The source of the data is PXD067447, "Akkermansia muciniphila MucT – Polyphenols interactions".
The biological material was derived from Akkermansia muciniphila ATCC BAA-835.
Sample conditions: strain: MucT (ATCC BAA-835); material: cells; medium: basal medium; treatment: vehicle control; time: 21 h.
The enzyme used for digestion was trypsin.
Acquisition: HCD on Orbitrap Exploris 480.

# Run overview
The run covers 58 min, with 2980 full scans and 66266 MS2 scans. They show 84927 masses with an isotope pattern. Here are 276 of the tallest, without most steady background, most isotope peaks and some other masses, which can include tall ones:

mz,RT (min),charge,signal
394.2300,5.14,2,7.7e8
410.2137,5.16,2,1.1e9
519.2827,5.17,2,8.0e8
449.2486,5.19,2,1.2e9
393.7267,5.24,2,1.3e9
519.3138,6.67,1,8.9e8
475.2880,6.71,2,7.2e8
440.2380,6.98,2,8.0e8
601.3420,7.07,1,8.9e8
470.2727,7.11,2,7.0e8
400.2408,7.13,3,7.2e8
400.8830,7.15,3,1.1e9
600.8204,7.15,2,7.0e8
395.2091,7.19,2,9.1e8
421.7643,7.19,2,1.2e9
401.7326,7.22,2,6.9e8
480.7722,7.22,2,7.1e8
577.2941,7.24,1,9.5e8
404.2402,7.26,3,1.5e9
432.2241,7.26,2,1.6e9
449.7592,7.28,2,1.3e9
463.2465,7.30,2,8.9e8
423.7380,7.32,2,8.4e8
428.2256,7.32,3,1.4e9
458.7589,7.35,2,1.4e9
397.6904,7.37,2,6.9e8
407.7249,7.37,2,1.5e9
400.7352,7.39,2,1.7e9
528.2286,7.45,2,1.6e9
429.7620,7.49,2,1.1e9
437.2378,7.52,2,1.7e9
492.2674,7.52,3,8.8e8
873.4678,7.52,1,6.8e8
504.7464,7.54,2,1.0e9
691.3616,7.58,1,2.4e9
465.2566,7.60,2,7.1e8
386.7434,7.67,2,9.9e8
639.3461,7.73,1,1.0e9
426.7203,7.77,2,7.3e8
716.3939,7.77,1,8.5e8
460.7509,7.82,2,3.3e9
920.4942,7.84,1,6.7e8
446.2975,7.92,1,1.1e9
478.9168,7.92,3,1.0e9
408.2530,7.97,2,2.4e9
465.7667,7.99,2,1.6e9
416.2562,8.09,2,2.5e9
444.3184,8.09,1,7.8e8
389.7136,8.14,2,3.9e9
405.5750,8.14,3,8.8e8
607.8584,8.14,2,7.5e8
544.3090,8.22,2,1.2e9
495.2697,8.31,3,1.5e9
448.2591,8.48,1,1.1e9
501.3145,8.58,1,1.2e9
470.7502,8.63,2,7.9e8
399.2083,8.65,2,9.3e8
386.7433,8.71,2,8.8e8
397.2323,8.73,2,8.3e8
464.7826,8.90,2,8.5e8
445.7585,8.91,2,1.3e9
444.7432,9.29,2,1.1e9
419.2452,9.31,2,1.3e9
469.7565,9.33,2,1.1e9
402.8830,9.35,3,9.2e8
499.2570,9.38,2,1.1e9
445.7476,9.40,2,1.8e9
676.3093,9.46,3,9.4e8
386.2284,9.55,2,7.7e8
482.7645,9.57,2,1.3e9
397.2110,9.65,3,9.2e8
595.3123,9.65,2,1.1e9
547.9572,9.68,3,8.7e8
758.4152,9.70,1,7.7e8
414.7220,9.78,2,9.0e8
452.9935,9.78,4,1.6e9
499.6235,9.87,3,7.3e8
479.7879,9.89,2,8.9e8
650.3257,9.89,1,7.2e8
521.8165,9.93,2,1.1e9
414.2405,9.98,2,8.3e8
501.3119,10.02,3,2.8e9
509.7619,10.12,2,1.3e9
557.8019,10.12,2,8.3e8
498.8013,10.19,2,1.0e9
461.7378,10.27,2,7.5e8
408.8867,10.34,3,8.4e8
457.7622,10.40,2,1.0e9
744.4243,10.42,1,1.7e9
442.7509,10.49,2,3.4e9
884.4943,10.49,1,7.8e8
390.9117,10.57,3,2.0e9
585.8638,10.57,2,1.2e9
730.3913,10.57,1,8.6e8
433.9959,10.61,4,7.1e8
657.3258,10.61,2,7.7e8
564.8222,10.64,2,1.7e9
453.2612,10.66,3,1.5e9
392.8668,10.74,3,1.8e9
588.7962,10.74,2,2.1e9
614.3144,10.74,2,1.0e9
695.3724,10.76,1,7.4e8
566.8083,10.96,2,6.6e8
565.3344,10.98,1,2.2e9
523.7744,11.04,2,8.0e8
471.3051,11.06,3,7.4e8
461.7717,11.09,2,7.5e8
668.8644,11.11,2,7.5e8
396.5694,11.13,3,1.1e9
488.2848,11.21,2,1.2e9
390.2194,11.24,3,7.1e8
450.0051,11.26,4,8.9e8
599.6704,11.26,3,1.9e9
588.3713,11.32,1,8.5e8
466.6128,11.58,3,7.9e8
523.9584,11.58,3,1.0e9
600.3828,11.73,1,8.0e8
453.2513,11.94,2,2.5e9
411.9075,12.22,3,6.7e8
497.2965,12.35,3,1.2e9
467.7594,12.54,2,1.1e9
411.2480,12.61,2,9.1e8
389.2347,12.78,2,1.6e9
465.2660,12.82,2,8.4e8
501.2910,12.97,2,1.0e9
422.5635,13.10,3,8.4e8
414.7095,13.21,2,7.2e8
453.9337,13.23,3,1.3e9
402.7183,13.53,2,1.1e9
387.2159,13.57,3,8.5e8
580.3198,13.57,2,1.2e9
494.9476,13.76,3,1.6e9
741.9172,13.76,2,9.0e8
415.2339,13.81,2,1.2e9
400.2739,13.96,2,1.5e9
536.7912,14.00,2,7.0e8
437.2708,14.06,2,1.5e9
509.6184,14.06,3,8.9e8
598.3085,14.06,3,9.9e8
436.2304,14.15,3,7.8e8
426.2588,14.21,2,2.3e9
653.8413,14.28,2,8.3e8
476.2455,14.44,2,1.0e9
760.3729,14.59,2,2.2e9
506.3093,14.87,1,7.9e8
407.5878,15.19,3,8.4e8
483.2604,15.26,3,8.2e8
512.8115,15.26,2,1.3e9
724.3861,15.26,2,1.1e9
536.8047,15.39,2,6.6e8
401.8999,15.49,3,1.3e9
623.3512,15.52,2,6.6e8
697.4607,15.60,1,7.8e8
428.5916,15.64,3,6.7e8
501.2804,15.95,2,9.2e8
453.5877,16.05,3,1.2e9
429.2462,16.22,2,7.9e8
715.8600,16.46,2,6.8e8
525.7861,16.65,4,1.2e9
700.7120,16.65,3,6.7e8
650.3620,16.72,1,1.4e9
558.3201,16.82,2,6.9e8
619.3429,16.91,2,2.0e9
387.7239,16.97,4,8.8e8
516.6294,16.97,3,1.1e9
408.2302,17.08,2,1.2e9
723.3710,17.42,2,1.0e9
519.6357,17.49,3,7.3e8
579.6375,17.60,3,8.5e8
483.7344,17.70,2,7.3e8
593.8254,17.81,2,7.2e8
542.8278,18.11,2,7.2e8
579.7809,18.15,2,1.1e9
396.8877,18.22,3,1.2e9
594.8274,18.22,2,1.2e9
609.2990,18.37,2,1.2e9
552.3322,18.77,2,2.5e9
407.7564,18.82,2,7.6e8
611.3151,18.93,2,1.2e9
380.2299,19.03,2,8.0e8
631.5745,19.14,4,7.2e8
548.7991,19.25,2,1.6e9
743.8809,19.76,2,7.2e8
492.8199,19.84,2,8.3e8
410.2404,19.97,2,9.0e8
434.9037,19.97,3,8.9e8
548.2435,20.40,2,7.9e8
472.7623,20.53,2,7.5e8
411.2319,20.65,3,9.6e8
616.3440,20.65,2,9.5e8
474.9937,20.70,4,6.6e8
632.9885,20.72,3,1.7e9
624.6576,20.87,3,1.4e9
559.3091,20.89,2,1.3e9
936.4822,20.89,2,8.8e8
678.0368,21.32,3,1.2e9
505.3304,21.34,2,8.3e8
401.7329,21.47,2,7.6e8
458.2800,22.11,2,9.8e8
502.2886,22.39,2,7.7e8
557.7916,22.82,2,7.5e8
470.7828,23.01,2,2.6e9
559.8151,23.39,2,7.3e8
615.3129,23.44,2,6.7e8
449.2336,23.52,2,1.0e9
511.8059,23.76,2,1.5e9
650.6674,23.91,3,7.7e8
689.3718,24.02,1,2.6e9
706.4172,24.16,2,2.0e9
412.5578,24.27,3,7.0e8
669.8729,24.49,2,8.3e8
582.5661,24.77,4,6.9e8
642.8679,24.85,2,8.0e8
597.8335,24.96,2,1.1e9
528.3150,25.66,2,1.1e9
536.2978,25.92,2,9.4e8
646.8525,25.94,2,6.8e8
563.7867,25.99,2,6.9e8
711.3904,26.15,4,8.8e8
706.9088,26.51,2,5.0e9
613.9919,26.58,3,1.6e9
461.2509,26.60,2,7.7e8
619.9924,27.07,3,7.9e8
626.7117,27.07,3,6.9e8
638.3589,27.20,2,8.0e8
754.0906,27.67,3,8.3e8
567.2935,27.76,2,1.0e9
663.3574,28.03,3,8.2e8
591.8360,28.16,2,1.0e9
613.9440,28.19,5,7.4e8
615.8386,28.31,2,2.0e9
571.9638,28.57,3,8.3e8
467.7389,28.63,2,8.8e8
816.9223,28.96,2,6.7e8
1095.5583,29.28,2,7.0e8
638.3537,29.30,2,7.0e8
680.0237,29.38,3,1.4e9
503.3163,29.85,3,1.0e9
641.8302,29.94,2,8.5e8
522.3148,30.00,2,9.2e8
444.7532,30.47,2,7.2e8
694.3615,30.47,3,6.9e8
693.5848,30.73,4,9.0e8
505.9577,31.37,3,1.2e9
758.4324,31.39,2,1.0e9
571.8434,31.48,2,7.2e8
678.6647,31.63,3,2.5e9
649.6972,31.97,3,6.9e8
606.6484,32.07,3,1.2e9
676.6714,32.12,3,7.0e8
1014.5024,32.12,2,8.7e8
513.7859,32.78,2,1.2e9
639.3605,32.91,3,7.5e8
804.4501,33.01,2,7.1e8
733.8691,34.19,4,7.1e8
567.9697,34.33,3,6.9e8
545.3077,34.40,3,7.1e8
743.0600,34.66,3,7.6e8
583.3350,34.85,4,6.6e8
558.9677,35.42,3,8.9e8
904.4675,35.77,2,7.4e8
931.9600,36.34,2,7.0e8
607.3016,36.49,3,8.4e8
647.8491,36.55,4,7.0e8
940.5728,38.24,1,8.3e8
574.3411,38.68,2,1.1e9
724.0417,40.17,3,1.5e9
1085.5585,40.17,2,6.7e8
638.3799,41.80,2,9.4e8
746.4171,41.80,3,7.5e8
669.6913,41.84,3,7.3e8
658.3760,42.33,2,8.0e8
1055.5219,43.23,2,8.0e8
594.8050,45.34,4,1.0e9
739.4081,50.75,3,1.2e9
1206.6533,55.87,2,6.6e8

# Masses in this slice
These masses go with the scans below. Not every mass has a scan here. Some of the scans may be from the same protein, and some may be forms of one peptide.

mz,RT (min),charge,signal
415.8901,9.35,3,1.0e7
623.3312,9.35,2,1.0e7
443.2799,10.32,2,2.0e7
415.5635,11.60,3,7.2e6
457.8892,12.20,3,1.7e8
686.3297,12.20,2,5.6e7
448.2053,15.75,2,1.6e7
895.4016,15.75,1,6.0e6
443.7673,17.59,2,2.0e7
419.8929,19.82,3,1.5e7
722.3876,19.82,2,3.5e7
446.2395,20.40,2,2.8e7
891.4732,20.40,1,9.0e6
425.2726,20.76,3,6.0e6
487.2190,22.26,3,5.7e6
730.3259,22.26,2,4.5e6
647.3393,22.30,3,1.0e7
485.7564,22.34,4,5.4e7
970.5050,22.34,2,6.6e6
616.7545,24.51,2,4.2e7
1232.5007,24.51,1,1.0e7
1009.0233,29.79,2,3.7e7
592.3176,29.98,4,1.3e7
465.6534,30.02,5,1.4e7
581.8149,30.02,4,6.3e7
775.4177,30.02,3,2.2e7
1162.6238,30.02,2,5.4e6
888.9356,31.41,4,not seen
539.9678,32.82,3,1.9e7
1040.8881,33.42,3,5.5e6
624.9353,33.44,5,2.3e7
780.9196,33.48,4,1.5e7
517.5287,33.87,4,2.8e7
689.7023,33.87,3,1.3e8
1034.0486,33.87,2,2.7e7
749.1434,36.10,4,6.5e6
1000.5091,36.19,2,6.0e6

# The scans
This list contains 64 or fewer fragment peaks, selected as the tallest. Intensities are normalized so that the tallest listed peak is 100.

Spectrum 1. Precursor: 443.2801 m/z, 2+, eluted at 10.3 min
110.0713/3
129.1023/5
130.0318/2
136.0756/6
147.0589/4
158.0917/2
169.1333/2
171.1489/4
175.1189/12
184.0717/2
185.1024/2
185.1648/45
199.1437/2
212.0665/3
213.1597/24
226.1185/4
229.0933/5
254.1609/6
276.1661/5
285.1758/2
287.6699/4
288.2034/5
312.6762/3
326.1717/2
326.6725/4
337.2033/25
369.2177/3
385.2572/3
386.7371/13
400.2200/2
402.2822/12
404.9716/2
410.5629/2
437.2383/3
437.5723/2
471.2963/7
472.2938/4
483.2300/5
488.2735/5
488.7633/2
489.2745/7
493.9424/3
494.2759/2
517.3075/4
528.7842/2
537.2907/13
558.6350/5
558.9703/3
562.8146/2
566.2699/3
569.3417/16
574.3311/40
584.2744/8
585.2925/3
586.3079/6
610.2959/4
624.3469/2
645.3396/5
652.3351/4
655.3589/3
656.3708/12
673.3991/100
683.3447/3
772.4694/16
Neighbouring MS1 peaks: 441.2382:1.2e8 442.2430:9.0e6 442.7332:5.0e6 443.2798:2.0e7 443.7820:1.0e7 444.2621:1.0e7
Peptide call: IVVGDKVR
Probability: 99%
Also possible: n/a
Protein: Translation initiation factor IF-1 (infA, B2URH3)
Peak identities: 175.1189 is y1, 402.2822 is y3, 517.3075 is y4, 574.3311 is y5, 287.6699 is y5++, 673.3991 is y6, 337.2033 is y6++, 772.4694 is y7, 386.7371 is y7++, 213.1597 is b2, 158.0917 is y1-NH3, 385.2572 is y3-NH3, 656.3708 is y6-NH3, 185.1648 is a2, 171.1489 is VV-CO internal, 199.1437 is VV internal, 400.2200 is VGDK internal

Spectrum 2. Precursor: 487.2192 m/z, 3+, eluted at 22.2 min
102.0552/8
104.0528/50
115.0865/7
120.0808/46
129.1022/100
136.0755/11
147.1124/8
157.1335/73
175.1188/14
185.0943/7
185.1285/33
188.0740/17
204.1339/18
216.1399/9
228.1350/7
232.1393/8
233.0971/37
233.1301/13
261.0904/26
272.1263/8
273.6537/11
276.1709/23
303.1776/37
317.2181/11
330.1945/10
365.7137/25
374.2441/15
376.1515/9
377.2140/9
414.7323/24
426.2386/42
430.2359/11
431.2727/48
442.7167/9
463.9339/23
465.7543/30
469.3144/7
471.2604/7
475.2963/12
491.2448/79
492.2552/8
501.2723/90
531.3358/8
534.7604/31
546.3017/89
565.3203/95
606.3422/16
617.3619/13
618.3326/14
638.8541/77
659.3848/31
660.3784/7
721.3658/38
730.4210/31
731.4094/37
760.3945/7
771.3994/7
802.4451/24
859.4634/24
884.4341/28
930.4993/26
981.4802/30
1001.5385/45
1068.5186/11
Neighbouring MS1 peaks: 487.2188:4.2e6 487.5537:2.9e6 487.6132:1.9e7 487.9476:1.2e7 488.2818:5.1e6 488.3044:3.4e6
Peptide call: MEMSPYDMTKAR
Probability: 99%
Also possible: n/a
Protein: Translation initiation factor IF-1 (infA, B2URH3)
Peak identities: 175.1188 is y1, 374.2441 is y3, 475.2963 is y4, 606.3422 is y5, 721.3658 is y6, 884.4341 is y7, 442.7167 is y7++, 981.4802 is y8, 491.2448 is y8++, 1068.5186 is y9, 534.7604 is y9++, 261.0904 is b2, 233.0971 is a2, 376.1515 is PYD internal, 102.0552 is E immonium, 104.0528 is M immonium, 136.0755 is Y immonium
Likely co-fragmented peptide: ALFKAAEALDKAGR (3+, m/z 487.61): 185.1285 is b2, 232.1393 is y2, 303.1776 is y3, 431.2727 is y4, 546.3017 is y5, 659.3848 is y6, 730.4210 is y7, 731.4094 is b7, 802.4451 is b8, 859.4634 is y8, 930.4993 is y9, 1001.5385 is y10

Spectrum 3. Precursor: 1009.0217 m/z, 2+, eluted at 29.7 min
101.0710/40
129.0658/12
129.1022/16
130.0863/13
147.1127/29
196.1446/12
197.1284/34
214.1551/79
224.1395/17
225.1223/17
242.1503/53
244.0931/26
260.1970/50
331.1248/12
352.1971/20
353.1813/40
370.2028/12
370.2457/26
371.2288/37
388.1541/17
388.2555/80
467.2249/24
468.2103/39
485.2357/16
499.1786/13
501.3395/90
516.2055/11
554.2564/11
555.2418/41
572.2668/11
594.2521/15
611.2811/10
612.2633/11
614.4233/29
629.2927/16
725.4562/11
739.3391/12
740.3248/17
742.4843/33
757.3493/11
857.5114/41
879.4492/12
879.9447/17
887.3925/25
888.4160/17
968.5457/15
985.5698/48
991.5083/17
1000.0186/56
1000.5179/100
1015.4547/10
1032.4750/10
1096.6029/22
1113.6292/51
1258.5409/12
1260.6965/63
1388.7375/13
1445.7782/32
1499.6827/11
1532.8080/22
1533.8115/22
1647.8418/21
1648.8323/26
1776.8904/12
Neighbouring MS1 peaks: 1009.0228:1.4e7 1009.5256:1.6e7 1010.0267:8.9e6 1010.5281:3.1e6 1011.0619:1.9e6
Peptide call: QIQDSGQFQQDQIIQLK
Probability: 99%
Also possible: n/a
Protein: Redoxin domain protein (Amuc_0260, B2UMF4)
Peak identities: 147.1127 is y1, 260.1970 is y2, 388.2555 is y3, 501.3395 is y4, 614.4233 is y5, 742.4843 is y6, 857.5114 is y7, 985.5698 is y8, 1113.6292 is y9, 1260.6965 is y10, 1445.7782 is y12, 1532.8080 is y13, 1647.8418 is y14, 242.1503 is b2, 485.2357 is b4, 572.2668 is b5, 629.2927 is b6, 757.3493 is b7, 1032.4750 is b9, 129.1022 is y1-H2O, 130.0863 is y1-NH3, 370.2457 is y3-H2O, 371.2288 is y3-NH3, 725.4562 is y6-NH3, 968.5457 is y8-NH3, 1096.6029 is y9-NH3, 879.4492 is y15-H2O++, 879.9447 is y15-NH3++, 224.1395 is b2-H2O, 225.1223 is b2-NH3, 352.1971 is b3-H2O, 353.1813 is b3-NH3, 467.2249 is b4-H2O, 468.2103 is b4-NH3, 554.2564 is b5-H2O, 555.2418 is b5-NH3, 611.2811 is b6-H2O, 612.2633 is b6-NH3, 739.3391 is b7-H2O, 740.3248 is b7-NH3, 887.3925 is b8-NH3, 1015.4547 is b9-NH3, 1258.5409 is b11-NH3, 1499.6827 is b13-NH3, 101.0710 is a1, 214.1551 is a2, 1000.0186 is precursor-H2O++, 1000.5179 is precursor-NH3++, 244.0931 is QD internal, 331.1248 is QDS internal, 1533.8115 is y13 isotope, 1648.8323 is y14 isotope

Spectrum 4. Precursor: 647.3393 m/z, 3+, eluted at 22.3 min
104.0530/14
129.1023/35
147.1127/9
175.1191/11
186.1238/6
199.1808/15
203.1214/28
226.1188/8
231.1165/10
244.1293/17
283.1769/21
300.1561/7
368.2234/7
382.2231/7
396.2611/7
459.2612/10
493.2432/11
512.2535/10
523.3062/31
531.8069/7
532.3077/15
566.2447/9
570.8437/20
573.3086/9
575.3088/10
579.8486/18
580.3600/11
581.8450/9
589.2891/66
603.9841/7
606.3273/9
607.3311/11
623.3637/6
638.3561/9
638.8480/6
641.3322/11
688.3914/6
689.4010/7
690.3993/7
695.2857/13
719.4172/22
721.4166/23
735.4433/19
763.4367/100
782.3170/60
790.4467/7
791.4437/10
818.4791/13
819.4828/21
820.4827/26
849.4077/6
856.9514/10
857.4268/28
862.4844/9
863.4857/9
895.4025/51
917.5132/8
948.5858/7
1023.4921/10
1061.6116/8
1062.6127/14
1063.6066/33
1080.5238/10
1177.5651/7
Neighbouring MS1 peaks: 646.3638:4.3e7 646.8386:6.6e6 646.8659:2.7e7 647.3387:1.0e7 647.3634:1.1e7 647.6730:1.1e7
Peptide call: LIWRGHPGKLSEEMMR
Probability: 99%
Also possible: n/a
Protein: Redoxin domain protein (Amuc_0260, B2UMF4)
Peak identities: 175.1191 is y1, 566.2447 is y4, 695.2857 is y5, 782.3170 is y6, 895.4025 is y7, 1023.4921 is y8, 512.2535 is y8++, 1080.5238 is y9, 1177.5651 is y10, 589.2891 is y10++, 857.4268 is y14++, 763.4367 is b6, 382.2231 is b6++, 917.5132 is b8, 459.2612 is b8++, 523.3062 is b9++, 579.8486 is b10++, 623.3637 is b11++, 570.8437 is b10-H2O++, 199.1808 is a2, 735.4433 is a6, 641.3322 is precursor-H2O+++, 186.1238 is GK internal, 283.1769 is PGK internal, 396.2611 is PGKL internal, 104.0530 is M immonium
Likely co-fragmented peptide: MVDKVILGTGMK (2+, m/z 646.37): 147.1127 is y1, 231.1165 is b2, 493.2432 is y5, 573.3086 is b5, 606.3273 is y6, 719.4172 is y7, 818.4791 is y8

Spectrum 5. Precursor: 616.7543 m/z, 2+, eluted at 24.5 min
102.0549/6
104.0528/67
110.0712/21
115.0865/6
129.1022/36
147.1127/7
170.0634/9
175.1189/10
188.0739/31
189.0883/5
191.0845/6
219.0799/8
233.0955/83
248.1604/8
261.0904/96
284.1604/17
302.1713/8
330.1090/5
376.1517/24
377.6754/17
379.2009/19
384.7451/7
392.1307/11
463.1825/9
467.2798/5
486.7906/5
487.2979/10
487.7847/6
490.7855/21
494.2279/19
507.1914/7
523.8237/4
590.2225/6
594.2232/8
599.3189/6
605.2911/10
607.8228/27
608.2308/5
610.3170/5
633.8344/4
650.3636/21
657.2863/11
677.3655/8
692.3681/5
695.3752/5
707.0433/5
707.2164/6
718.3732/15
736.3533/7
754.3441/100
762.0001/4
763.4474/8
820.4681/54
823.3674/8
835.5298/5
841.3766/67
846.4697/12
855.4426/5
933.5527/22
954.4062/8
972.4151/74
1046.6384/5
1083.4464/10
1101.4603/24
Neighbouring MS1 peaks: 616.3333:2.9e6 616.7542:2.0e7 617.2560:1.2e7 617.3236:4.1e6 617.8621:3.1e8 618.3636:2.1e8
Compared with scan 2, this peptide measures about 227.14 Da lighter. The peaks in common include that scan's b2. Shifted by that mass: that scan's y4 to 248.1604 (y2 here), y5 to 379.2009 (y3 here), y6 to 494.2279 (y4 here), y7 to 657.2863 (y5 here), y8 to 754.3441 (y6 here).
Peptide call: MEMSPYDMTK
Probability: 99%
Also possible: n/a
Protein: Translation initiation factor IF-1 (infA, B2URH3)
Peak identities: 147.1127 is y1, 248.1604 is y2, 379.2009 is y3, 494.2279 is y4, 657.2863 is y5, 754.3441 is y6, 377.6754 is y6++, 841.3766 is y7, 972.4151 is y8, 1101.4603 is y9, 261.0904 is b2, 392.1307 is b3, 129.1022 is y1-H2O, 823.3674 is y7-H2O, 954.4062 is y8-H2O, 1083.4464 is y9-H2O, 233.0955 is a2, 191.0845 is MS-CO internal, 219.0799 is MS internal, 376.1517 is PYD internal, 463.1825 is SPYD internal, 507.1914 is PYDM internal, 102.0549 is E immonium, 104.0528 is M immonium

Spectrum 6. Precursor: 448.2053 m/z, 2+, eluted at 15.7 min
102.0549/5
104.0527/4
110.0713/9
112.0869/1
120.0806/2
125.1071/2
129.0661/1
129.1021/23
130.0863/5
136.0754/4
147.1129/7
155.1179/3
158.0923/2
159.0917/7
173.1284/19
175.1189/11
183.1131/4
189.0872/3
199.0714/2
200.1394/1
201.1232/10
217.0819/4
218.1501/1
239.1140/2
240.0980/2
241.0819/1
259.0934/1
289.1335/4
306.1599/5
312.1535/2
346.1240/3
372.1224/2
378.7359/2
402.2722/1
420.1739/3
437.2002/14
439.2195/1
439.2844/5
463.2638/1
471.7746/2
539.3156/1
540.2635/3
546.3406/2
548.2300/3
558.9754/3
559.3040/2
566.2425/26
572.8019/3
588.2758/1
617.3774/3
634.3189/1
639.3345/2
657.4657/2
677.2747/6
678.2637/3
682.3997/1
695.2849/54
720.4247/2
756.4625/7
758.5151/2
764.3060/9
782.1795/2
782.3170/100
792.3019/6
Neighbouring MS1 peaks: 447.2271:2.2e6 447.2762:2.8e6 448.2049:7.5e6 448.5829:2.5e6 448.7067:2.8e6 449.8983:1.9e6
Against scan 4, the neutral mass is about 1044.60 Da lighter. The peaks in common include scan 4's y1, y4, y5 and y6.
Peptide call: LSEEMMR
Probability: 99%
Also possible: n/a
Protein: Redoxin domain protein (Amuc_0260, B2UMF4)
Peak identities: 175.1189 is y1, 306.1599 is y2, 437.2002 is y3, 566.2425 is y4, 695.2849 is y5, 782.3170 is y6, 201.1232 is b2, 158.0923 is y1-NH3, 289.1335 is y2-NH3, 420.1739 is y3-NH3, 548.2300 is y4-H2O, 677.2747 is y5-H2O, 678.2637 is y5-NH3, 764.3060 is y6-H2O, 183.1131 is b2-H2O, 312.1535 is b3-H2O, 173.1284 is a2, 189.0872 is SE-CO internal, 199.0714 is SE-H2O internal, 217.0819 is SE internal, 241.0819 is EE-H2O internal, 259.0934 is EE internal, 346.1240 is SEE internal, 102.0549 is E immonium, 104.0527 is M immonium, 112.0869 is R-NH3 immonium

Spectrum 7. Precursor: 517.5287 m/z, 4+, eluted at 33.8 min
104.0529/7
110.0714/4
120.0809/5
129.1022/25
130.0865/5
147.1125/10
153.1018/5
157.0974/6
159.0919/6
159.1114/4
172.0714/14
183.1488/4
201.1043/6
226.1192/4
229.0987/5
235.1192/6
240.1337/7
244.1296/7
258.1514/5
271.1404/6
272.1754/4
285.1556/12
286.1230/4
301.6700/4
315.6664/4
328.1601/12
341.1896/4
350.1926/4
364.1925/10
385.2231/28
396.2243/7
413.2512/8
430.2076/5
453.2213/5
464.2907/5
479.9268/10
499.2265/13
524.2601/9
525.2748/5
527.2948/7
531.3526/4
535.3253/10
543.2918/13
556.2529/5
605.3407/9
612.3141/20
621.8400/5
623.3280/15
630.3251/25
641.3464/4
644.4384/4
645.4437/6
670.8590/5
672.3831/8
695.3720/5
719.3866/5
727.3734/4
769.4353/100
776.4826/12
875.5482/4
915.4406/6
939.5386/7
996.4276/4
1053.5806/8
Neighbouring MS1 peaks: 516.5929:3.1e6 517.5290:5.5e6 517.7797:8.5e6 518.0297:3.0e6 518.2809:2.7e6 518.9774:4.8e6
Peptide call: DKWLSPMGVNGIPHAFAVK
Probability: 99%
Also possible: n/a
Protein: Redoxin domain protein (Amuc_0260, B2UMF4)
Peak identities: 147.1125 is y1, 159.1114 is y3++, 464.2907 is y4, 535.3253 is y5, 672.3831 is y6, 769.4353 is y7, 385.2231 is y7++, 939.5386 is y9, 1053.5806 is y10, 527.2948 is y10++, 605.3407 is y12++, 670.8590 is y13++, 719.3866 is y14++, 479.9268 is y14+++, 244.1296 is b2, 430.2076 is b3, 543.2918 is b4, 630.3251 is b5, 315.6664 is b5++, 727.3734 is b6, 364.1925 is b6++, 915.4406 is b8, 129.1022 is y1-H2O, 130.0865 is y1-NH3, 226.1192 is b2-H2O, 525.2748 is b4-H2O, 612.3141 is b5-H2O, 157.0974 is GV internal, 172.0714 is NG internal, 201.1043 is PM-CO internal, 229.0987 is PM internal, 235.1192 is PH internal, 271.1404 is GVN internal, 285.1556 is NGI internal, 286.1230 is PMG internal, 328.1601 is GVNG internal, 453.2213 is PHAF internal, 524.2601 is PHAFA internal, 556.2529 is PMGVNG internal, 623.3280 is PHAFAV internal, 104.0529 is M immonium, 110.0714 is H immonium, 120.0809 is F immonium, 159.0919 is W immonium

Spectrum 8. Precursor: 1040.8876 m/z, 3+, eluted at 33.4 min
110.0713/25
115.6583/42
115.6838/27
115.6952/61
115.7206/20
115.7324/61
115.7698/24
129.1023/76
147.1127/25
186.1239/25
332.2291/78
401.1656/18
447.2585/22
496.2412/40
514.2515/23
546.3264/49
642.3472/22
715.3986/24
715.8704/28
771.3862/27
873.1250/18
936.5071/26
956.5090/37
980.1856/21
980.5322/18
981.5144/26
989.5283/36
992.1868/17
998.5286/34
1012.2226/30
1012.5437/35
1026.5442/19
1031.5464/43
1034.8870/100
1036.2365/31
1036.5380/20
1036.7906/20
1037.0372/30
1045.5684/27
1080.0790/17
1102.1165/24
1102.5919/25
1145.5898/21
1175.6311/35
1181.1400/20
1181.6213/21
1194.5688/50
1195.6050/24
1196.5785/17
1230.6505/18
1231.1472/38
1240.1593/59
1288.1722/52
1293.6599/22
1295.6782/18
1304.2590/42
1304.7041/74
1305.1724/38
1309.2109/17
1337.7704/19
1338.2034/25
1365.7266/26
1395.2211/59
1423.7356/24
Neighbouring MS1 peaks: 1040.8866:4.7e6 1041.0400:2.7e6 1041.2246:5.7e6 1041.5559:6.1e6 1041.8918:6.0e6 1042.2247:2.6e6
Peptide call: SPESLKEFLKNRPSPLTYAMAVDVDGKK
Probability: 98%
Also possible: n/a
Protein: Redoxin domain protein (Amuc_0260, B2UMF4)
Peak identities: 147.1127 is y1, 332.2291 is y3, 447.2585 is y4, 546.3264 is y5, 1196.5785 is y11, 981.5144 is y18++, 1045.5684 is y19++, 1102.1165 is y20++, 1175.6311 is y21++, 1240.1593 is y22++, 936.5071 is y25+++, 401.1656 is b4, 514.2515 is b5, 642.3472 is b6, 771.3862 is b7, 1031.5464 is b9, 715.3986 is b12++, 1080.0790 is b19++, 1145.5898 is b20++, 1181.1400 is b21++, 1230.6505 is b22++, 1288.1722 is b23++, 1395.2211 is b25++, 1423.7356 is b26++, 129.1023 is y1-H2O, 1036.5380 is y19-H2O++, 1037.0372 is y19-NH3++, 1231.1472 is y22-H2O++, 1295.6782 is y23-NH3++, 496.2412 is b5-H2O, 1034.8870 is precursor-H2O+++, 186.1239 is GK internal

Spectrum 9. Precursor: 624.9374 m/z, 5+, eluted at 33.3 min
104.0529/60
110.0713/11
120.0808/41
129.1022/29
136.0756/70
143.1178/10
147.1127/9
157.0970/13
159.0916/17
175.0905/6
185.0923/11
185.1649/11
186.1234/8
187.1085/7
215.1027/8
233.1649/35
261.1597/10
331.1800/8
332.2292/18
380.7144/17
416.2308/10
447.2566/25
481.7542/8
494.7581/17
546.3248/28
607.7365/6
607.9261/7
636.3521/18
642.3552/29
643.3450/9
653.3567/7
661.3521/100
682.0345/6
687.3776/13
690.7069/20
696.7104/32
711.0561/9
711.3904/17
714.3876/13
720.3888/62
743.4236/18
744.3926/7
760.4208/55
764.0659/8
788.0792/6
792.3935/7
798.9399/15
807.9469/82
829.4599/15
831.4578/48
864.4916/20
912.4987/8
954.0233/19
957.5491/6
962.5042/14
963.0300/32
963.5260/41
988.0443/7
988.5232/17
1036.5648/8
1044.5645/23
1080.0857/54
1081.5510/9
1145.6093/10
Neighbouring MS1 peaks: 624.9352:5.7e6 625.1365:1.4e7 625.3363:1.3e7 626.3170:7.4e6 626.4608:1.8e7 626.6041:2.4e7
Same neutral mass as scan 8, at another charge and at about the same time. Recurring here: that scan's b19++, b20++, y1, y3, y4 and y5.
Peptide call: SPESLKEFLKNRPSPLTYAMAVDVDGKK
Probability: 90%
Also possible: n/a
Protein: Redoxin domain protein (Amuc_0260, B2UMF4)
Peak identities: 147.1127 is y1, 332.2292 is y3, 447.2566 is y4, 546.3248 is y5, 661.3521 is y6, 331.1800 is y6++, 760.4208 is y7, 380.7144 is y7++, 831.4578 is y8, 416.2308 is y8++, 962.5042 is y9, 481.7542 is y9++, 185.0923 is b2, 912.4987 is b16++, 963.0300 is b17++, 1044.5645 is b18++, 696.7104 is b18+++, 1080.0857 is b19++, 720.3888 is b19+++, 1145.6093 is b20++, 764.0659 is b20+++, 129.1022 is y1-H2O, 643.3450 is y6-H2O, 954.0233 is b17-H2O++, 157.0970 is a2, 186.1234 is GK internal, 187.1085 is VD-CO internal, 215.1027 is VD internal, 233.1649 is FL-CO internal, 261.1597 is FL internal, 104.0529 is M immonium, 120.0808 is F immonium, 136.0756 is Y immonium, 963.5260 is b17++ isotope

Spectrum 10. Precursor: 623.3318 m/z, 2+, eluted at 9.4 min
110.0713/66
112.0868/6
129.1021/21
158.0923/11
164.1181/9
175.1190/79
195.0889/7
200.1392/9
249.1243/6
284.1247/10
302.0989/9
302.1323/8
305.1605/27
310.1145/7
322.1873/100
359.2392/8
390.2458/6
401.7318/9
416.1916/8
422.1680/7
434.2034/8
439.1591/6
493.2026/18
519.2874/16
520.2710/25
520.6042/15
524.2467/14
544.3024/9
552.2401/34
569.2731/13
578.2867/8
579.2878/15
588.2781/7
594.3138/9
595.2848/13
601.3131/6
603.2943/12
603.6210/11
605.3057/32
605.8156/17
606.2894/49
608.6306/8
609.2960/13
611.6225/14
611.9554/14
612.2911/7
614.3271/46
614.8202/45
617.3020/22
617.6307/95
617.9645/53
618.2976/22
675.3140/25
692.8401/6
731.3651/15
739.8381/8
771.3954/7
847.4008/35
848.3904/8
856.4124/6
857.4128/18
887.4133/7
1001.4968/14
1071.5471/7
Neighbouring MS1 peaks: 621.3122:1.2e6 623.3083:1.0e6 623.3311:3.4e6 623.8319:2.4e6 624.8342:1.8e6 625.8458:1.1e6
Peptide call: QVSERTGELAR
Probability: 90%
Also possible: n/a
Protein: Redoxin domain protein (Amuc_0260, B2UMF4)
Peak identities: 175.1190 is y1, 359.2392 is y3, 401.7318 is y7++, 887.4133 is b8, 1071.5471 is b10, 158.0923 is y1-NH3, 1001.4968 is y9-NH3, 200.1392 is a2, 614.3271 is precursor-H2O++, 614.8202 is precursor-NH3++, 112.0868 is R-NH3 immonium

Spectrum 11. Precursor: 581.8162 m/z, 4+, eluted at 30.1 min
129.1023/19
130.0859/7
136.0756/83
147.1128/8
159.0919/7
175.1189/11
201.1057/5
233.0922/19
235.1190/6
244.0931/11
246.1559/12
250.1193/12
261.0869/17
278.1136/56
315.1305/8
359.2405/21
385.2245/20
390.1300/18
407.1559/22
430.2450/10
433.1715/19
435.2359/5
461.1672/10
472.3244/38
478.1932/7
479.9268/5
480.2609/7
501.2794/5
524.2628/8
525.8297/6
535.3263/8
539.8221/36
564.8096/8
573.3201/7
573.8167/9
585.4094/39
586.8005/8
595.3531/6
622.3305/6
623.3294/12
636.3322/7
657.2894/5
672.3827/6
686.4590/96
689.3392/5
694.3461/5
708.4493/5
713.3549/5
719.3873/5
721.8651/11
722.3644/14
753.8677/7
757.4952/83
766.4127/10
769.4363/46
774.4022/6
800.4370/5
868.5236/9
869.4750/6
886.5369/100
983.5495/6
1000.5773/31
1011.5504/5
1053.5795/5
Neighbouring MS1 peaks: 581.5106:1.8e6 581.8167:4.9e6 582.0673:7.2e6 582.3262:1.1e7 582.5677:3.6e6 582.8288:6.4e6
Relative to scan 7, the neutral mass is about 257.15 Da heavier. Recurring here: scan 7's y1, y5, y6, y7, y7++, y10, y14++ and y14+++. Shifted by that mass: that scan's b2 to 501.2794 (b4 here), b4 to 800.4370 (b6 here).
Peptide call: TRDKWLSPMGVNGIPHAFAVK
Probability: 99%
Also possible: n/a
Protein: Redoxin domain protein (Amuc_0260, B2UMF4)
Peak identities: 147.1128 is y1, 535.3263 is y5, 672.3827 is y6, 769.4363 is y7, 385.2245 is y7++, 1053.5795 is y10, 719.3873 is y14++, 479.9268 is y14+++, 501.2794 is b4, 800.4370 is b6, 586.8005 is b10++, 636.3322 is b11++, 721.8651 is b13++, 129.1023 is y1-H2O, 130.0859 is y1-NH3, 435.2359 is b7-H2O++, 713.3549 is b13-NH3++, 159.0919 is W immonium, 480.2609 is y14+++ isotope, 722.3644 is b13++ isotope
Likely co-fragmented peptide: YNEATLLLAR (2+, m/z 582.33): 175.1189 is y1, 246.1559 is y2, 278.1136 is b2, 359.2405 is y3, 407.1559 is b3, 472.3244 is y4, 478.1932 is b4, 585.4094 is y5, 686.4590 is y6, 757.4952 is y7, 886.5369 is y8, 1000.5773 is y9

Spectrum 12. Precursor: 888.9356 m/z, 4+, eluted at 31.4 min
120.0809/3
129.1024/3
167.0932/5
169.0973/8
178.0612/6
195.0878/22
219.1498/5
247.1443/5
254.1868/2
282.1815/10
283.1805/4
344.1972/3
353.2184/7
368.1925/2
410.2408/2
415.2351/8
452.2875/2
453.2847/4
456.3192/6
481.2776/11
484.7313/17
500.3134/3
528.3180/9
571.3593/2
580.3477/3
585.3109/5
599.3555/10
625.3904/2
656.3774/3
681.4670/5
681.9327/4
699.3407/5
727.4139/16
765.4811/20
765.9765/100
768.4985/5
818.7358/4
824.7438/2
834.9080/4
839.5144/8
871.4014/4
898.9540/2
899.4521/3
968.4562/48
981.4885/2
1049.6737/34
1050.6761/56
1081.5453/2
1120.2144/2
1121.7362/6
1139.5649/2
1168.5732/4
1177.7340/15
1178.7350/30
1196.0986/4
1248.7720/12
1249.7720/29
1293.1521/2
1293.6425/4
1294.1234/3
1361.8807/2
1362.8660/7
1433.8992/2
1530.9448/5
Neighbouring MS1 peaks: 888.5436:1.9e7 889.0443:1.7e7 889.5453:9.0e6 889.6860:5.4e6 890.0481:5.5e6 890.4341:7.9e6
Peptide call: GHPGKLSEEMMRAMLKPDFSAASLPGDNPGANAR
Probability: 90%
Also possible: n/a
Protein: Redoxin domain protein (Amuc_0260, B2UMF4)
Peak identities: 585.3109 is y6, 871.4014 is y9, 968.4562 is y10, 484.7313 is y10++, 1081.5453 is y11, 1168.5732 is y12, 1120.2144 is y32+++, 195.0878 is b2, 834.9080 is b15++, 898.9540 is b16++, 824.7438 is b23+++, 1293.1521 is b24++, 167.0932 is a2, 120.0809 is F immonium, 899.4521 is b16++ isotope, 1293.6425 is b24++ isotope
Likely co-fragmented peptide: VFPAIAGAPALSPKPLVK (2+, m/z 888.54): 247.1443 is b2, 344.1972 is b3, 415.2351 is b4, 456.3192 is y4, 528.3180 is b5, 599.3555 is b6, 656.3774 is b7, 681.4670 is y6, 727.4139 is b8, 768.4985 is y7, 1049.6737 is y10, 1177.7340 is y12, 1248.7720 is y13

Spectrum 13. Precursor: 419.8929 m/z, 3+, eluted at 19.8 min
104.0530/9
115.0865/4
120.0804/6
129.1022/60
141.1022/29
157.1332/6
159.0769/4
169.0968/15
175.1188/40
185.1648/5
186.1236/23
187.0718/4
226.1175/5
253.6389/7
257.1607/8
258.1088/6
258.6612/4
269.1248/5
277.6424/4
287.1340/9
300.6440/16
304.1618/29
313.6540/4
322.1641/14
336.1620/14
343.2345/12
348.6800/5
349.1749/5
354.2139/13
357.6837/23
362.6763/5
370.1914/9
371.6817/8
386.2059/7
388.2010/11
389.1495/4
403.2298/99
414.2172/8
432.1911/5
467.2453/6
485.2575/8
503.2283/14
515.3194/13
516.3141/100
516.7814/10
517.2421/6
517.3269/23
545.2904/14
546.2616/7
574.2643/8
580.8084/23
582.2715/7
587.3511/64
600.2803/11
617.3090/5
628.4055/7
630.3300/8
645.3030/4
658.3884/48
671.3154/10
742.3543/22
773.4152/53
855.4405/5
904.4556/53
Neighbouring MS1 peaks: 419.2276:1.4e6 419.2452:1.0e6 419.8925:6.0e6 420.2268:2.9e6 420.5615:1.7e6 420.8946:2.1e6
Peptide call: PAGKMDAALVER
Probability: 99%
Also possible: n/a
Protein: Redoxin domain protein (Amuc_0260, B2UMF4)
Peak identities: 175.1188 is y1, 304.1618 is y2, 403.2298 is y3, 516.3141 is y4, 258.6612 is y4++, 587.3511 is y5, 658.3884 is y6, 773.4152 is y7, 904.4556 is y8, 516.7814 is y9++, 545.2904 is y10++, 580.8084 is y11++, 169.0968 is b2, 226.1175 is b3, 354.2139 is b4, 485.2575 is b5, 600.2803 is b6, 300.6440 is b6++, 671.3154 is b7, 336.1620 is b7++, 742.3543 is b8, 371.6817 is b8++, 855.4405 is b9, 287.1340 is y2-NH3, 386.2059 is y3-NH3, 467.2453 is b5-H2O, 582.2715 is b6-H2O, 362.6763 is b8-H2O++, 141.1022 is a2, 414.2172 is precursor-NH3+++, 159.0769 is DA-CO internal, 186.1236 is GK internal, 187.0718 is DA internal, 257.1607 is AGK internal, 258.1088 is DAA internal, 388.2010 is AGKM internal, 389.1495 is MDAA internal, 432.1911 is GKMD internal, 104.0530 is M immonium

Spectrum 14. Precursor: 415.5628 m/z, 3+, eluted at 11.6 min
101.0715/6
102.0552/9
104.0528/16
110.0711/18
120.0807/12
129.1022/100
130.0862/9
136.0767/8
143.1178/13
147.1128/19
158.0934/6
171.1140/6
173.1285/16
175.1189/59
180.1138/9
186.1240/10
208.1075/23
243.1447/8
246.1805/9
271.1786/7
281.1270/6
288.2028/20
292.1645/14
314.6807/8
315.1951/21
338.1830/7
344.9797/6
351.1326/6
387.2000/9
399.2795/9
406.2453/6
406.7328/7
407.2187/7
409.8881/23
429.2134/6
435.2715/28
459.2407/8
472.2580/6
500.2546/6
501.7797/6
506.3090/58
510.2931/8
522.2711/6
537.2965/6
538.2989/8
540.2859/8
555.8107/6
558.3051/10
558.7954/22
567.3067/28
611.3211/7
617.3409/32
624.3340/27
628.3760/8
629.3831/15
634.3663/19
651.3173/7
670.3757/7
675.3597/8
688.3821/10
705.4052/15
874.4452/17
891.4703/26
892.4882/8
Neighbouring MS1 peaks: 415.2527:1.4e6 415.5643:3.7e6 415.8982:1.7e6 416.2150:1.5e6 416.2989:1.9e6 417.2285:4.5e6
Peptide call: unassigned

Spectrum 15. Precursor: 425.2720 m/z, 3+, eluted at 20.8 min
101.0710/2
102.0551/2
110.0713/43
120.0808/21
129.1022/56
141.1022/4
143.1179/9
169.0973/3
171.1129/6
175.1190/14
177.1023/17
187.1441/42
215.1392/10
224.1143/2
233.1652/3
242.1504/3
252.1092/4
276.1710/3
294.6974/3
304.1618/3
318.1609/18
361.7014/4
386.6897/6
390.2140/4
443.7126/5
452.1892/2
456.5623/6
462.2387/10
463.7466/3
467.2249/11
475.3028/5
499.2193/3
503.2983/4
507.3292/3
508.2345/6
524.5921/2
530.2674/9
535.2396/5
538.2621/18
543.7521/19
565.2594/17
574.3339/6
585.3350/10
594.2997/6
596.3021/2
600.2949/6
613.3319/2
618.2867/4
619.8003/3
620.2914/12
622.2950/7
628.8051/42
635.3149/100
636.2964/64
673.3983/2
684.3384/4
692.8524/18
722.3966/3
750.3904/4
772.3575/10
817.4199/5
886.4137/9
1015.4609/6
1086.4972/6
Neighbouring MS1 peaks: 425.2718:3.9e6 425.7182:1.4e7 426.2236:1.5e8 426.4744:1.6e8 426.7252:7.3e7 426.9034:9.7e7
Against scan 1, the neutral mass is about 388.25 Da heavier. Recurring here: that scan's y1, y5 and y6.
Peptide call: FIKIVVGDKVR
Probability: 90%
Also possible: n/a
Protein: Translation initiation factor IF-1 (infA, B2URH3)
Peak identities: 175.1190 is y1, 574.3339 is y5, 673.3983 is y6, 507.3292 is y9++, 233.1652 is a2, 120.0808 is F immonium
Likely co-fragmented peptide: LGFKGLAENHPAYER (4+, m/z 426.22): 171.1129 is b2, 304.1618 is y2, 467.2249 is y3, 503.2983 is b5, 538.2621 is y4, 635.3149 is y5, 886.4137 is y7, 1015.4609 is y8, 1086.4972 is y9

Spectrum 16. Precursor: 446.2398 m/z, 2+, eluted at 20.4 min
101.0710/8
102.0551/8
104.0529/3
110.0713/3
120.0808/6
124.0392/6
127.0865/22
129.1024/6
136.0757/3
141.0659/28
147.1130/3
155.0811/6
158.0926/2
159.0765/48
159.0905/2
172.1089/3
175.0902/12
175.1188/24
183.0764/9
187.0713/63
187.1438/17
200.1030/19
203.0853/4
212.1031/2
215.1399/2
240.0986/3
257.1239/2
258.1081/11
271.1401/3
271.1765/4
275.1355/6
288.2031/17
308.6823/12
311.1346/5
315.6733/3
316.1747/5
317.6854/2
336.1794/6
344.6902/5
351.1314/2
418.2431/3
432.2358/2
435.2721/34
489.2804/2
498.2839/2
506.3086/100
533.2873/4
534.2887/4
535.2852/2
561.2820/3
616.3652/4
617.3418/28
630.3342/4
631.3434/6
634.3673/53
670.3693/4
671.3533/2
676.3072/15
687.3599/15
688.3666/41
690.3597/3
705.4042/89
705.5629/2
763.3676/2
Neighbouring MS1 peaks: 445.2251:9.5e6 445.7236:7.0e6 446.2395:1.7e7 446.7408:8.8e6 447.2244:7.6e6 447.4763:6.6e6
Peptide call: GEAQAFLR
Probability: 99%
Also possible: n/a
Protein: Redoxin domain protein (Amuc_0260, B2UMF4)
Peak identities: 175.1188 is y1, 288.2031 is y2, 435.2721 is y3, 506.3086 is y4, 634.3673 is y5, 317.6854 is y5++, 705.4042 is y6, 187.0713 is b2, 258.1081 is b3, 158.0926 is y1-NH3, 271.1765 is y2-NH3, 418.2431 is y3-NH3, 489.2804 is y4-NH3, 617.3418 is y5-NH3, 344.6902 is y6-NH3++, 240.0986 is b3-H2O, 159.0765 is a2, 172.1089 is AQ-CO internal, 200.1030 is AQ internal, 271.1401 is AQA internal, 101.0710 is Q immonium, 102.0551 is E immonium, 120.0808 is F immonium

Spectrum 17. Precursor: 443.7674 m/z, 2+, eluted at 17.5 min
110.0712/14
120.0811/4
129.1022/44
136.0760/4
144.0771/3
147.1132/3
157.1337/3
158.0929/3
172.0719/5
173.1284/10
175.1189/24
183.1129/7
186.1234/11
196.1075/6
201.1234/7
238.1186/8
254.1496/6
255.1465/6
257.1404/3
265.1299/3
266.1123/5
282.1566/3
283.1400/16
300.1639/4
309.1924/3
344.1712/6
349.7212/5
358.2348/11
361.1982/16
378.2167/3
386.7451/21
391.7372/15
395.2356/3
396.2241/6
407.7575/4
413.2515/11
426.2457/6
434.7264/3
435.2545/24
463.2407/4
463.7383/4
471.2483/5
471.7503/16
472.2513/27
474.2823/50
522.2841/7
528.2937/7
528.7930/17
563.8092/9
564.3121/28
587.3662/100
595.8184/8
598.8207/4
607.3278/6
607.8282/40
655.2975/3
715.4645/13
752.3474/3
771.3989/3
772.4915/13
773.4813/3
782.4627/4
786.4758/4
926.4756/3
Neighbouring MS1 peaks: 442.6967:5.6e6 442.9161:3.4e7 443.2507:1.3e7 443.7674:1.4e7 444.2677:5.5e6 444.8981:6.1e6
Peptide call: NGKLIWR
Probability: 99%
Also possible: n/a
Protein: Redoxin domain protein (Amuc_0260, B2UMF4)
Peak identities: 175.1189 is y1, 361.1982 is y2, 474.2823 is y3, 587.3662 is y4, 715.4645 is y5, 358.2348 is y5++, 386.7451 is y6++, 172.0719 is b2, 300.1639 is b3, 413.2515 is b4, 158.0929 is y1-NH3, 344.1712 is y2-NH3, 349.7212 is y5-NH3++, 282.1566 is b3-H2O, 283.1400 is b3-NH3, 395.2356 is b4-H2O, 396.2241 is b4-NH3, 144.0771 is a2, 435.2545 is precursor-NH3++, 186.1234 is GK internal

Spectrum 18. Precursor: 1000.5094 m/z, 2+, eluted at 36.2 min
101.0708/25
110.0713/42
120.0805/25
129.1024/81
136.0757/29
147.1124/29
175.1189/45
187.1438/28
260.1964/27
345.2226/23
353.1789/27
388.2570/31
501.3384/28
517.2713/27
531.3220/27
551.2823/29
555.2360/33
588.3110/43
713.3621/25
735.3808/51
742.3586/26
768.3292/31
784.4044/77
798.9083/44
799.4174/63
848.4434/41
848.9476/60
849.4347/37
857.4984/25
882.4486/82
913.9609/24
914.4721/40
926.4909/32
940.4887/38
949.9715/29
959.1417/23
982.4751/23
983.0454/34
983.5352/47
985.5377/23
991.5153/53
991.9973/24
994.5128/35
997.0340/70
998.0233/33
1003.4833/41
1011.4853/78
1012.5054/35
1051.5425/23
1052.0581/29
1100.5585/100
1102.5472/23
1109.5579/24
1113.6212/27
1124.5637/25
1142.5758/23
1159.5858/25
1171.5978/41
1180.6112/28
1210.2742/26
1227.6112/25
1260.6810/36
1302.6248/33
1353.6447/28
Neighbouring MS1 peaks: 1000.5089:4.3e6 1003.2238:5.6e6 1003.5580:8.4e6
Compared with scan 3, the neutral mass is about 17.02 Da lighter. Shared peaks include scan 3's y1, y2, y3, y4, y7, y9 and y10. Moved by the same mass: that scan's b5 to 555.2360.
Peptide call: (pyro)-QIQDSGQFQQDQIIQLK
Probability: 99%
Also possible: n/a
Protein: Redoxin domain protein (Amuc_0260, B2UMF4)
Peak identities: 147.1124 is y1, 260.1964 is y2, 388.2570 is y3, 501.3384 is y4, 857.4984 is y7, 1113.6212 is y9, 1260.6810 is y10, 353.1789 is b3, 555.2360 is b5, 129.1024 is y1-H2O, 991.5153 is precursor-H2O++, 991.9973 is precursor-NH3++, 101.0708 is Q immonium, 120.0805 is F immonium

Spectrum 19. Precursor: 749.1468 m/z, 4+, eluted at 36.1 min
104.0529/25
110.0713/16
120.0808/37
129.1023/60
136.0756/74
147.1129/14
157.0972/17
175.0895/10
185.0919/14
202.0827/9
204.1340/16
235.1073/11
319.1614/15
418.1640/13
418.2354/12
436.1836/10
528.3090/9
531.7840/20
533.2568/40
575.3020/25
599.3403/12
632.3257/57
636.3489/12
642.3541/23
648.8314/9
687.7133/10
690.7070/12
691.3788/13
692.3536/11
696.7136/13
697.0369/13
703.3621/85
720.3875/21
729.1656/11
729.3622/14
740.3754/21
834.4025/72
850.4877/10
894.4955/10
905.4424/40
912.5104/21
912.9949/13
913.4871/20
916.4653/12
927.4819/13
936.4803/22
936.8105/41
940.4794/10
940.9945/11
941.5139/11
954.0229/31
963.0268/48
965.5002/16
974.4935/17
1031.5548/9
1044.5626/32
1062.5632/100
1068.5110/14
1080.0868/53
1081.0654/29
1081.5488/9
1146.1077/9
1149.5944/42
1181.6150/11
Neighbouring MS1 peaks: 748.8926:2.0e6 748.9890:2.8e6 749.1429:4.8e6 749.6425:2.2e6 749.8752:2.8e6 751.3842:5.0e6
Peptide call: SPESLKEFLKNRPSPLTYAMAVDVDGK via the M+1 peak
Probability: 99%
Also possible: n/a
Protein: Redoxin domain protein (Amuc_0260, B2UMF4)
Peak identities: 147.1129 is y1, 204.1340 is y2, 319.1614 is y3, 418.2354 is y4, 533.2568 is y5, 632.3257 is y6, 703.3621 is y7, 834.4025 is y8, 905.4424 is y9, 1068.5110 is y10, 185.0919 is b2, 642.3541 is b6, 1031.5548 is b9, 912.5104 is b16++, 963.0268 is b17++, 1044.5626 is b18++, 696.7136 is b18+++, 1080.0868 is b19++, 720.3875 is b19+++, 129.1023 is y1-H2O, 954.0229 is b17-H2O++, 157.0972 is a2, 235.1073 is YA internal, 104.0529 is M immonium, 120.0808 is F immonium, 136.0756 is Y immonium

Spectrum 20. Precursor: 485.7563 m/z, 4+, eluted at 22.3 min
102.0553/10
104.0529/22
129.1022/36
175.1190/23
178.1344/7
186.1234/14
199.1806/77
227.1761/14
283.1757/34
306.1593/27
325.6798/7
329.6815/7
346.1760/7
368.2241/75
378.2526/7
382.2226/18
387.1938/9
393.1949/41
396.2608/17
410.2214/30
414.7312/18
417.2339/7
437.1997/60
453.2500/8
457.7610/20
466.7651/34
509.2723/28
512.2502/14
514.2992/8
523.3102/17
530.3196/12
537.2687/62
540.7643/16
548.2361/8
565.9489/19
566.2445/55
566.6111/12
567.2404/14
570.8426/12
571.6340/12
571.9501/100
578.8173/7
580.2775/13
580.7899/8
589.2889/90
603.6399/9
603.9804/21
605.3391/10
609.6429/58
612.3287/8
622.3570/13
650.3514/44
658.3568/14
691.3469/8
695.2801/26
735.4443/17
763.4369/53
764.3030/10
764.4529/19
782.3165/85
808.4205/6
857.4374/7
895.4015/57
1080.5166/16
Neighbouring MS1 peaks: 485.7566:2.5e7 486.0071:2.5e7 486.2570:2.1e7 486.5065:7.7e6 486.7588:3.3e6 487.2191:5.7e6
Same neutral mass as scan 4, in a different charge state and at about the same time. Recurring here: that scan's y1, y4, y5, y6, y7, y8++, y9 and y10++.
Peptide call: LIWRGHPGKLSEEMMR
Probability: 99%
Also possible: n/a
Protein: Redoxin domain protein (Amuc_0260, B2UMF4)
Peak identities: 175.1190 is y1, 306.1593 is y2, 437.1997 is y3, 566.2445 is y4, 695.2801 is y5, 782.3165 is y6, 895.4015 is y7, 512.2502 is y8++, 1080.5166 is y9, 540.7643 is y9++, 589.2889 is y10++, 393.1949 is y10+++, 571.9501 is y14+++, 609.6429 is y15+++, 227.1761 is b2, 763.4369 is b6, 382.2226 is b6++, 523.3102 is b9++, 548.2361 is y4-H2O, 764.3030 is y6-H2O, 514.2992 is b9-H2O++, 570.8426 is b10-H2O++, 199.1806 is a2, 735.4443 is a6, 186.1234 is GK internal, 283.1757 is PGK internal, 396.2608 is PGKL internal, 537.2687 is WRGH internal, 102.0553 is E immonium, 104.0529 is M immonium

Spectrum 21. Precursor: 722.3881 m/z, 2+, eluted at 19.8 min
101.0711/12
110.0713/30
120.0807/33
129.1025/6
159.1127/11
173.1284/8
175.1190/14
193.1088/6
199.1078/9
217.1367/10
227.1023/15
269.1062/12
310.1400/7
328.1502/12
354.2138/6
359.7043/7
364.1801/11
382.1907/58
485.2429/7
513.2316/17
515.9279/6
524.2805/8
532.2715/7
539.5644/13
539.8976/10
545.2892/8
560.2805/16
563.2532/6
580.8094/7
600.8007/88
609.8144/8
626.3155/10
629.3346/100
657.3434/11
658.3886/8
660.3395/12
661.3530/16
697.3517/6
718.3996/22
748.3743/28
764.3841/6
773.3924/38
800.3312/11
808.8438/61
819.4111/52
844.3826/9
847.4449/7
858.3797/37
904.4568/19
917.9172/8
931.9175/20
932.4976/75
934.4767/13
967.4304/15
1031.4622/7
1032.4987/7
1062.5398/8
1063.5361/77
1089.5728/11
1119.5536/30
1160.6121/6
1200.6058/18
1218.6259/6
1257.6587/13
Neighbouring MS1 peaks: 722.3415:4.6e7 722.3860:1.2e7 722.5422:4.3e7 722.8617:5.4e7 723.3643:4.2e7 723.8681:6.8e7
Relative to scan 13, this peptide measures about 186.10 Da heavier. The two peak together, so the shorter may have broken off the longer in the ion source. Shared peaks include scan 13's y1, y6, y8, y10++ and y11++.
Peptide call: SVPAGKMDAALVER
Probability: 90%
Also possible: n/a
Protein: Redoxin domain protein (Amuc_0260, B2UMF4)
Peak identities: 175.1190 is y1, 658.3886 is y6, 904.4568 is y8, 1089.5728 is y10, 545.2892 is y10++, 1160.6121 is y11, 580.8094 is y11++, 1257.6587 is y12, 629.3346 is y12++, 159.1127 is a2
Likely co-fragmented peptide: MLHMLASHYVSR (2+, m/z 722.86): 382.1907 is b3, 513.2316 is b4, 524.2805 is y4, 626.3155 is b5, 697.3517 is b6, 748.3743 is y6, 819.4111 is y7, 932.4976 is y8, 1063.5361 is y9

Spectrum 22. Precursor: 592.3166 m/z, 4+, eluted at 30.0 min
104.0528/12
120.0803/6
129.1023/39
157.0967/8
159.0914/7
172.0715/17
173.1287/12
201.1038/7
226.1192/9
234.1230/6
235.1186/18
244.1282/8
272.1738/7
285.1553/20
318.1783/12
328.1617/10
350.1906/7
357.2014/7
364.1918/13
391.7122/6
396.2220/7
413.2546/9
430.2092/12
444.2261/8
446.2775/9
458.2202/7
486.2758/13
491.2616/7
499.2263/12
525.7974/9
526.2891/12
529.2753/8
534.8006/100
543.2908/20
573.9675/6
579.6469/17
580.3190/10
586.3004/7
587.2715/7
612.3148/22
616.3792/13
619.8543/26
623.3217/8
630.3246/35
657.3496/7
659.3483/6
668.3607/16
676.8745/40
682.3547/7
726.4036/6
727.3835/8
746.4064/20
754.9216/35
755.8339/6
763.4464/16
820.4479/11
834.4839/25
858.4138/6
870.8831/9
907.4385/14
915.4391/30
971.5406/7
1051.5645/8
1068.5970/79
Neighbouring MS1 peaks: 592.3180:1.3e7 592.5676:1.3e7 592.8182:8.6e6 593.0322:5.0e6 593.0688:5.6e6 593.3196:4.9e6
Relative to scan 7, this peptide measures about 299.15 Da heavier. Shared peaks include that scan's b2, b3, b4, b5, b6, b6++ and b8. Moved by the same mass, divided by the ion's charge: that scan's y4 to 763.4464 (y7 here), y5 to 834.4839 (y8 here), y6 to 971.5406 (y9 here), y7 to 1068.5970 (y10 here), y7++ to 534.8006 (y10++ here).
Peptide call: DKWLSPMGVNGIPHAFAVKNGK
Probability: 99%
Also possible: n/a
Protein: Redoxin domain protein (Amuc_0260, B2UMF4)
Peak identities: 318.1783 is y3, 446.2775 is y4, 616.3792 is y6, 763.4464 is y7, 834.4839 is y8, 971.5406 is y9, 486.2758 is y9++, 1068.5970 is y10, 534.8006 is y10++, 619.8543 is y12++, 676.8745 is y13++, 726.4036 is y14++, 754.9216 is y15++, 820.4479 is y16++, 579.6469 is y17+++, 244.1282 is b2, 430.2092 is b3, 543.2908 is b4, 630.3246 is b5, 727.3835 is b6, 364.1918 is b6++, 858.4138 is b7, 915.4391 is b8, 458.2202 is b8++, 129.1023 is y1-H2O, 1051.5645 is y10-NH3, 526.2891 is y10-NH3++, 668.3607 is y13-NH3++, 226.1192 is b2-H2O, 612.3148 is b5-H2O, 157.0967 is GV internal, 172.0715 is NG internal, 235.1186 is PH internal, 285.1553 is NGI internal, 328.1617 is GVNG internal, 104.0528 is M immonium, 120.0803 is F immonium, 159.0914 is W immonium

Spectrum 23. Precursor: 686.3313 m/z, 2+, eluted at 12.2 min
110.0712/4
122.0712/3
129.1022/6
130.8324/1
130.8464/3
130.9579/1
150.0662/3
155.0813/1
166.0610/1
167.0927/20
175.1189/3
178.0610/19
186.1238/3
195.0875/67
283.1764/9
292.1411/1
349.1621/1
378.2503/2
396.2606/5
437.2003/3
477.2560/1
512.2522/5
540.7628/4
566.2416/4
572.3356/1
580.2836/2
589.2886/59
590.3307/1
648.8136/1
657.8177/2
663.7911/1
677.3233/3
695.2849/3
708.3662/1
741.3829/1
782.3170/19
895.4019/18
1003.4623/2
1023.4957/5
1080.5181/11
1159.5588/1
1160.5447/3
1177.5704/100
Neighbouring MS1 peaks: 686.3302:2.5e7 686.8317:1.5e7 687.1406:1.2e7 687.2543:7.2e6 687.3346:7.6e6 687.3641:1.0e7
Compared with scan 6, the neutral mass is about 476.25 Da heavier. The peaks in common include scan 6's y1, y3, y4, y5 and y6.
Peptide call: GHPGKLSEEMMR
Probability: 99%
Also possible: n/a
Protein: Redoxin domain protein (Amuc_0260, B2UMF4)
Peak identities: 175.1189 is y1, 437.2003 is y3, 566.2416 is y4, 695.2849 is y5, 782.3170 is y6, 895.4019 is y7, 1023.4957 is y8, 512.2522 is y8++, 1080.5181 is y9, 540.7628 is y9++, 1177.5704 is y10, 589.2886 is y10++, 657.8177 is y11++, 195.0875 is b2, 292.1411 is b3, 349.1621 is b4, 477.2560 is b5, 1159.5588 is y10-H2O, 1160.5447 is y10-NH3, 580.2836 is y10-H2O++, 648.8136 is y11-H2O++, 572.3356 is b6-H2O, 167.0927 is a2, 677.3233 is precursor-H2O++, 155.0813 is PG internal, 186.1238 is GK internal, 283.1764 is PGK internal, 396.2606 is PGKL internal, 110.0712 is H immonium

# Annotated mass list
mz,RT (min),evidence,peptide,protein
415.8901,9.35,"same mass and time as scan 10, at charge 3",QVSERTGELAR,Redoxin domain protein (B2UMF4)
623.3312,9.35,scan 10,QVSERTGELAR,Redoxin domain protein (B2UMF4)
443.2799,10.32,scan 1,IVVGDKVR,infA
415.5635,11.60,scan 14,unknown,-
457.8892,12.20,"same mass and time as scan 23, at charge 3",GHPGKLSEEMMR,Redoxin domain protein (B2UMF4)
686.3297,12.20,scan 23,GHPGKLSEEMMR,Redoxin domain protein (B2UMF4)
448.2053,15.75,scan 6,LSEEMMR,Redoxin domain protein (B2UMF4)
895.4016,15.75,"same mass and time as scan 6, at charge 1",LSEEMMR,Redoxin domain protein (B2UMF4)
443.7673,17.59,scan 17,NGKLIWR,Redoxin domain protein (B2UMF4)
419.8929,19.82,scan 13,PAGKMDAALVER,Redoxin domain protein (B2UMF4)
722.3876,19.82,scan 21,SVPAGKMDAALVER,Redoxin domain protein (B2UMF4)
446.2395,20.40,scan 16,GEAQAFLR,Redoxin domain protein (B2UMF4)
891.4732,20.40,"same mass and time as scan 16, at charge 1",GEAQAFLR,Redoxin domain protein (B2UMF4)
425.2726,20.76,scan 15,FIKIVVGDKVR,infA
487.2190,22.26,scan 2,MEMSPYDMTKAR,infA
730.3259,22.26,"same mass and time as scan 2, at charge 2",MEMSPYDMTKAR,infA
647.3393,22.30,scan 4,LIWRGHPGKLSEEMMR,Redoxin domain protein (B2UMF4)
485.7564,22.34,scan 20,LIWRGHPGKLSEEMMR,Redoxin domain protein (B2UMF4)
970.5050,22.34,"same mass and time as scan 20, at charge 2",LIWRGHPGKLSEEMMR,Redoxin domain protein (B2UMF4)
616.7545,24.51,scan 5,MEMSPYDMTK,infA
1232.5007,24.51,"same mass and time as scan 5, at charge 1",MEMSPYDMTK,infA
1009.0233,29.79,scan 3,QIQDSGQFQQDQIIQLK,Redoxin domain protein (B2UMF4)
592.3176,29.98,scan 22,DKWLSPMGVNGIPHAFAVKNGK,Redoxin domain protein (B2UMF4)
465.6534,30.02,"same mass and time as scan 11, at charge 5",TRDKWLSPMGVNGIPHAFAVK,Redoxin domain protein (B2UMF4)
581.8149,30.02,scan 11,TRDKWLSPMGVNGIPHAFAVK,Redoxin domain protein (B2UMF4)
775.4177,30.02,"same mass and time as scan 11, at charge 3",TRDKWLSPMGVNGIPHAFAVK,Redoxin domain protein (B2UMF4)
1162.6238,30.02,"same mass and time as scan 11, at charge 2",TRDKWLSPMGVNGIPHAFAVK,Redoxin domain protein (B2UMF4)
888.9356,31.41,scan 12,GHPGKLSEEMMRAMLKPDFSAASLPGDNPGANAR,Redoxin domain protein (B2UMF4)
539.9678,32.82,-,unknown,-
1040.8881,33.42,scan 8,SPESLKEFLKNRPSPLTYAMAVDVDGKK,Redoxin domain protein (B2UMF4)
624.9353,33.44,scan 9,SPESLKEFLKNRPSPLTYAMAVDVDGKK,Redoxin domain protein (B2UMF4)
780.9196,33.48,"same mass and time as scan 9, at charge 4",SPESLKEFLKNRPSPLTYAMAVDVDGKK,Redoxin domain protein (B2UMF4)
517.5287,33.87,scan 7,DKWLSPMGVNGIPHAFAVK,Redoxin domain protein (B2UMF4)
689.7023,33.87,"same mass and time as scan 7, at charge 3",DKWLSPMGVNGIPHAFAVK,Redoxin domain protein (B2UMF4)
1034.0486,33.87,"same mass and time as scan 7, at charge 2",DKWLSPMGVNGIPHAFAVK,Redoxin domain protein (B2UMF4)
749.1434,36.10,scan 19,SPESLKEFLKNRPSPLTYAMAVDVDGK via the M+1 peak,Redoxin domain protein (B2UMF4)
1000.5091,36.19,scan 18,(pyro)-QIQDSGQFQQDQIIQLK,Redoxin domain protein (B2UMF4)

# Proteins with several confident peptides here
- Scans 1, 2, 5 and 15: 4 peptides of Translation initiation factor IF-1 (infA, B2URH3). These scans cover residues 36-58 of its 64 residues.
- Scans 3, 4, 6, 7, 8, 9, 10, 11, 12, 13, 16, 17, 18, 19, 20, 21, 22 and 23: 15 peptides of Redoxin domain protein (Amuc_0260, B2UMF4). These scans cover residues 113-202, 209-219, 224-248 and 294-307 of its 730 residues.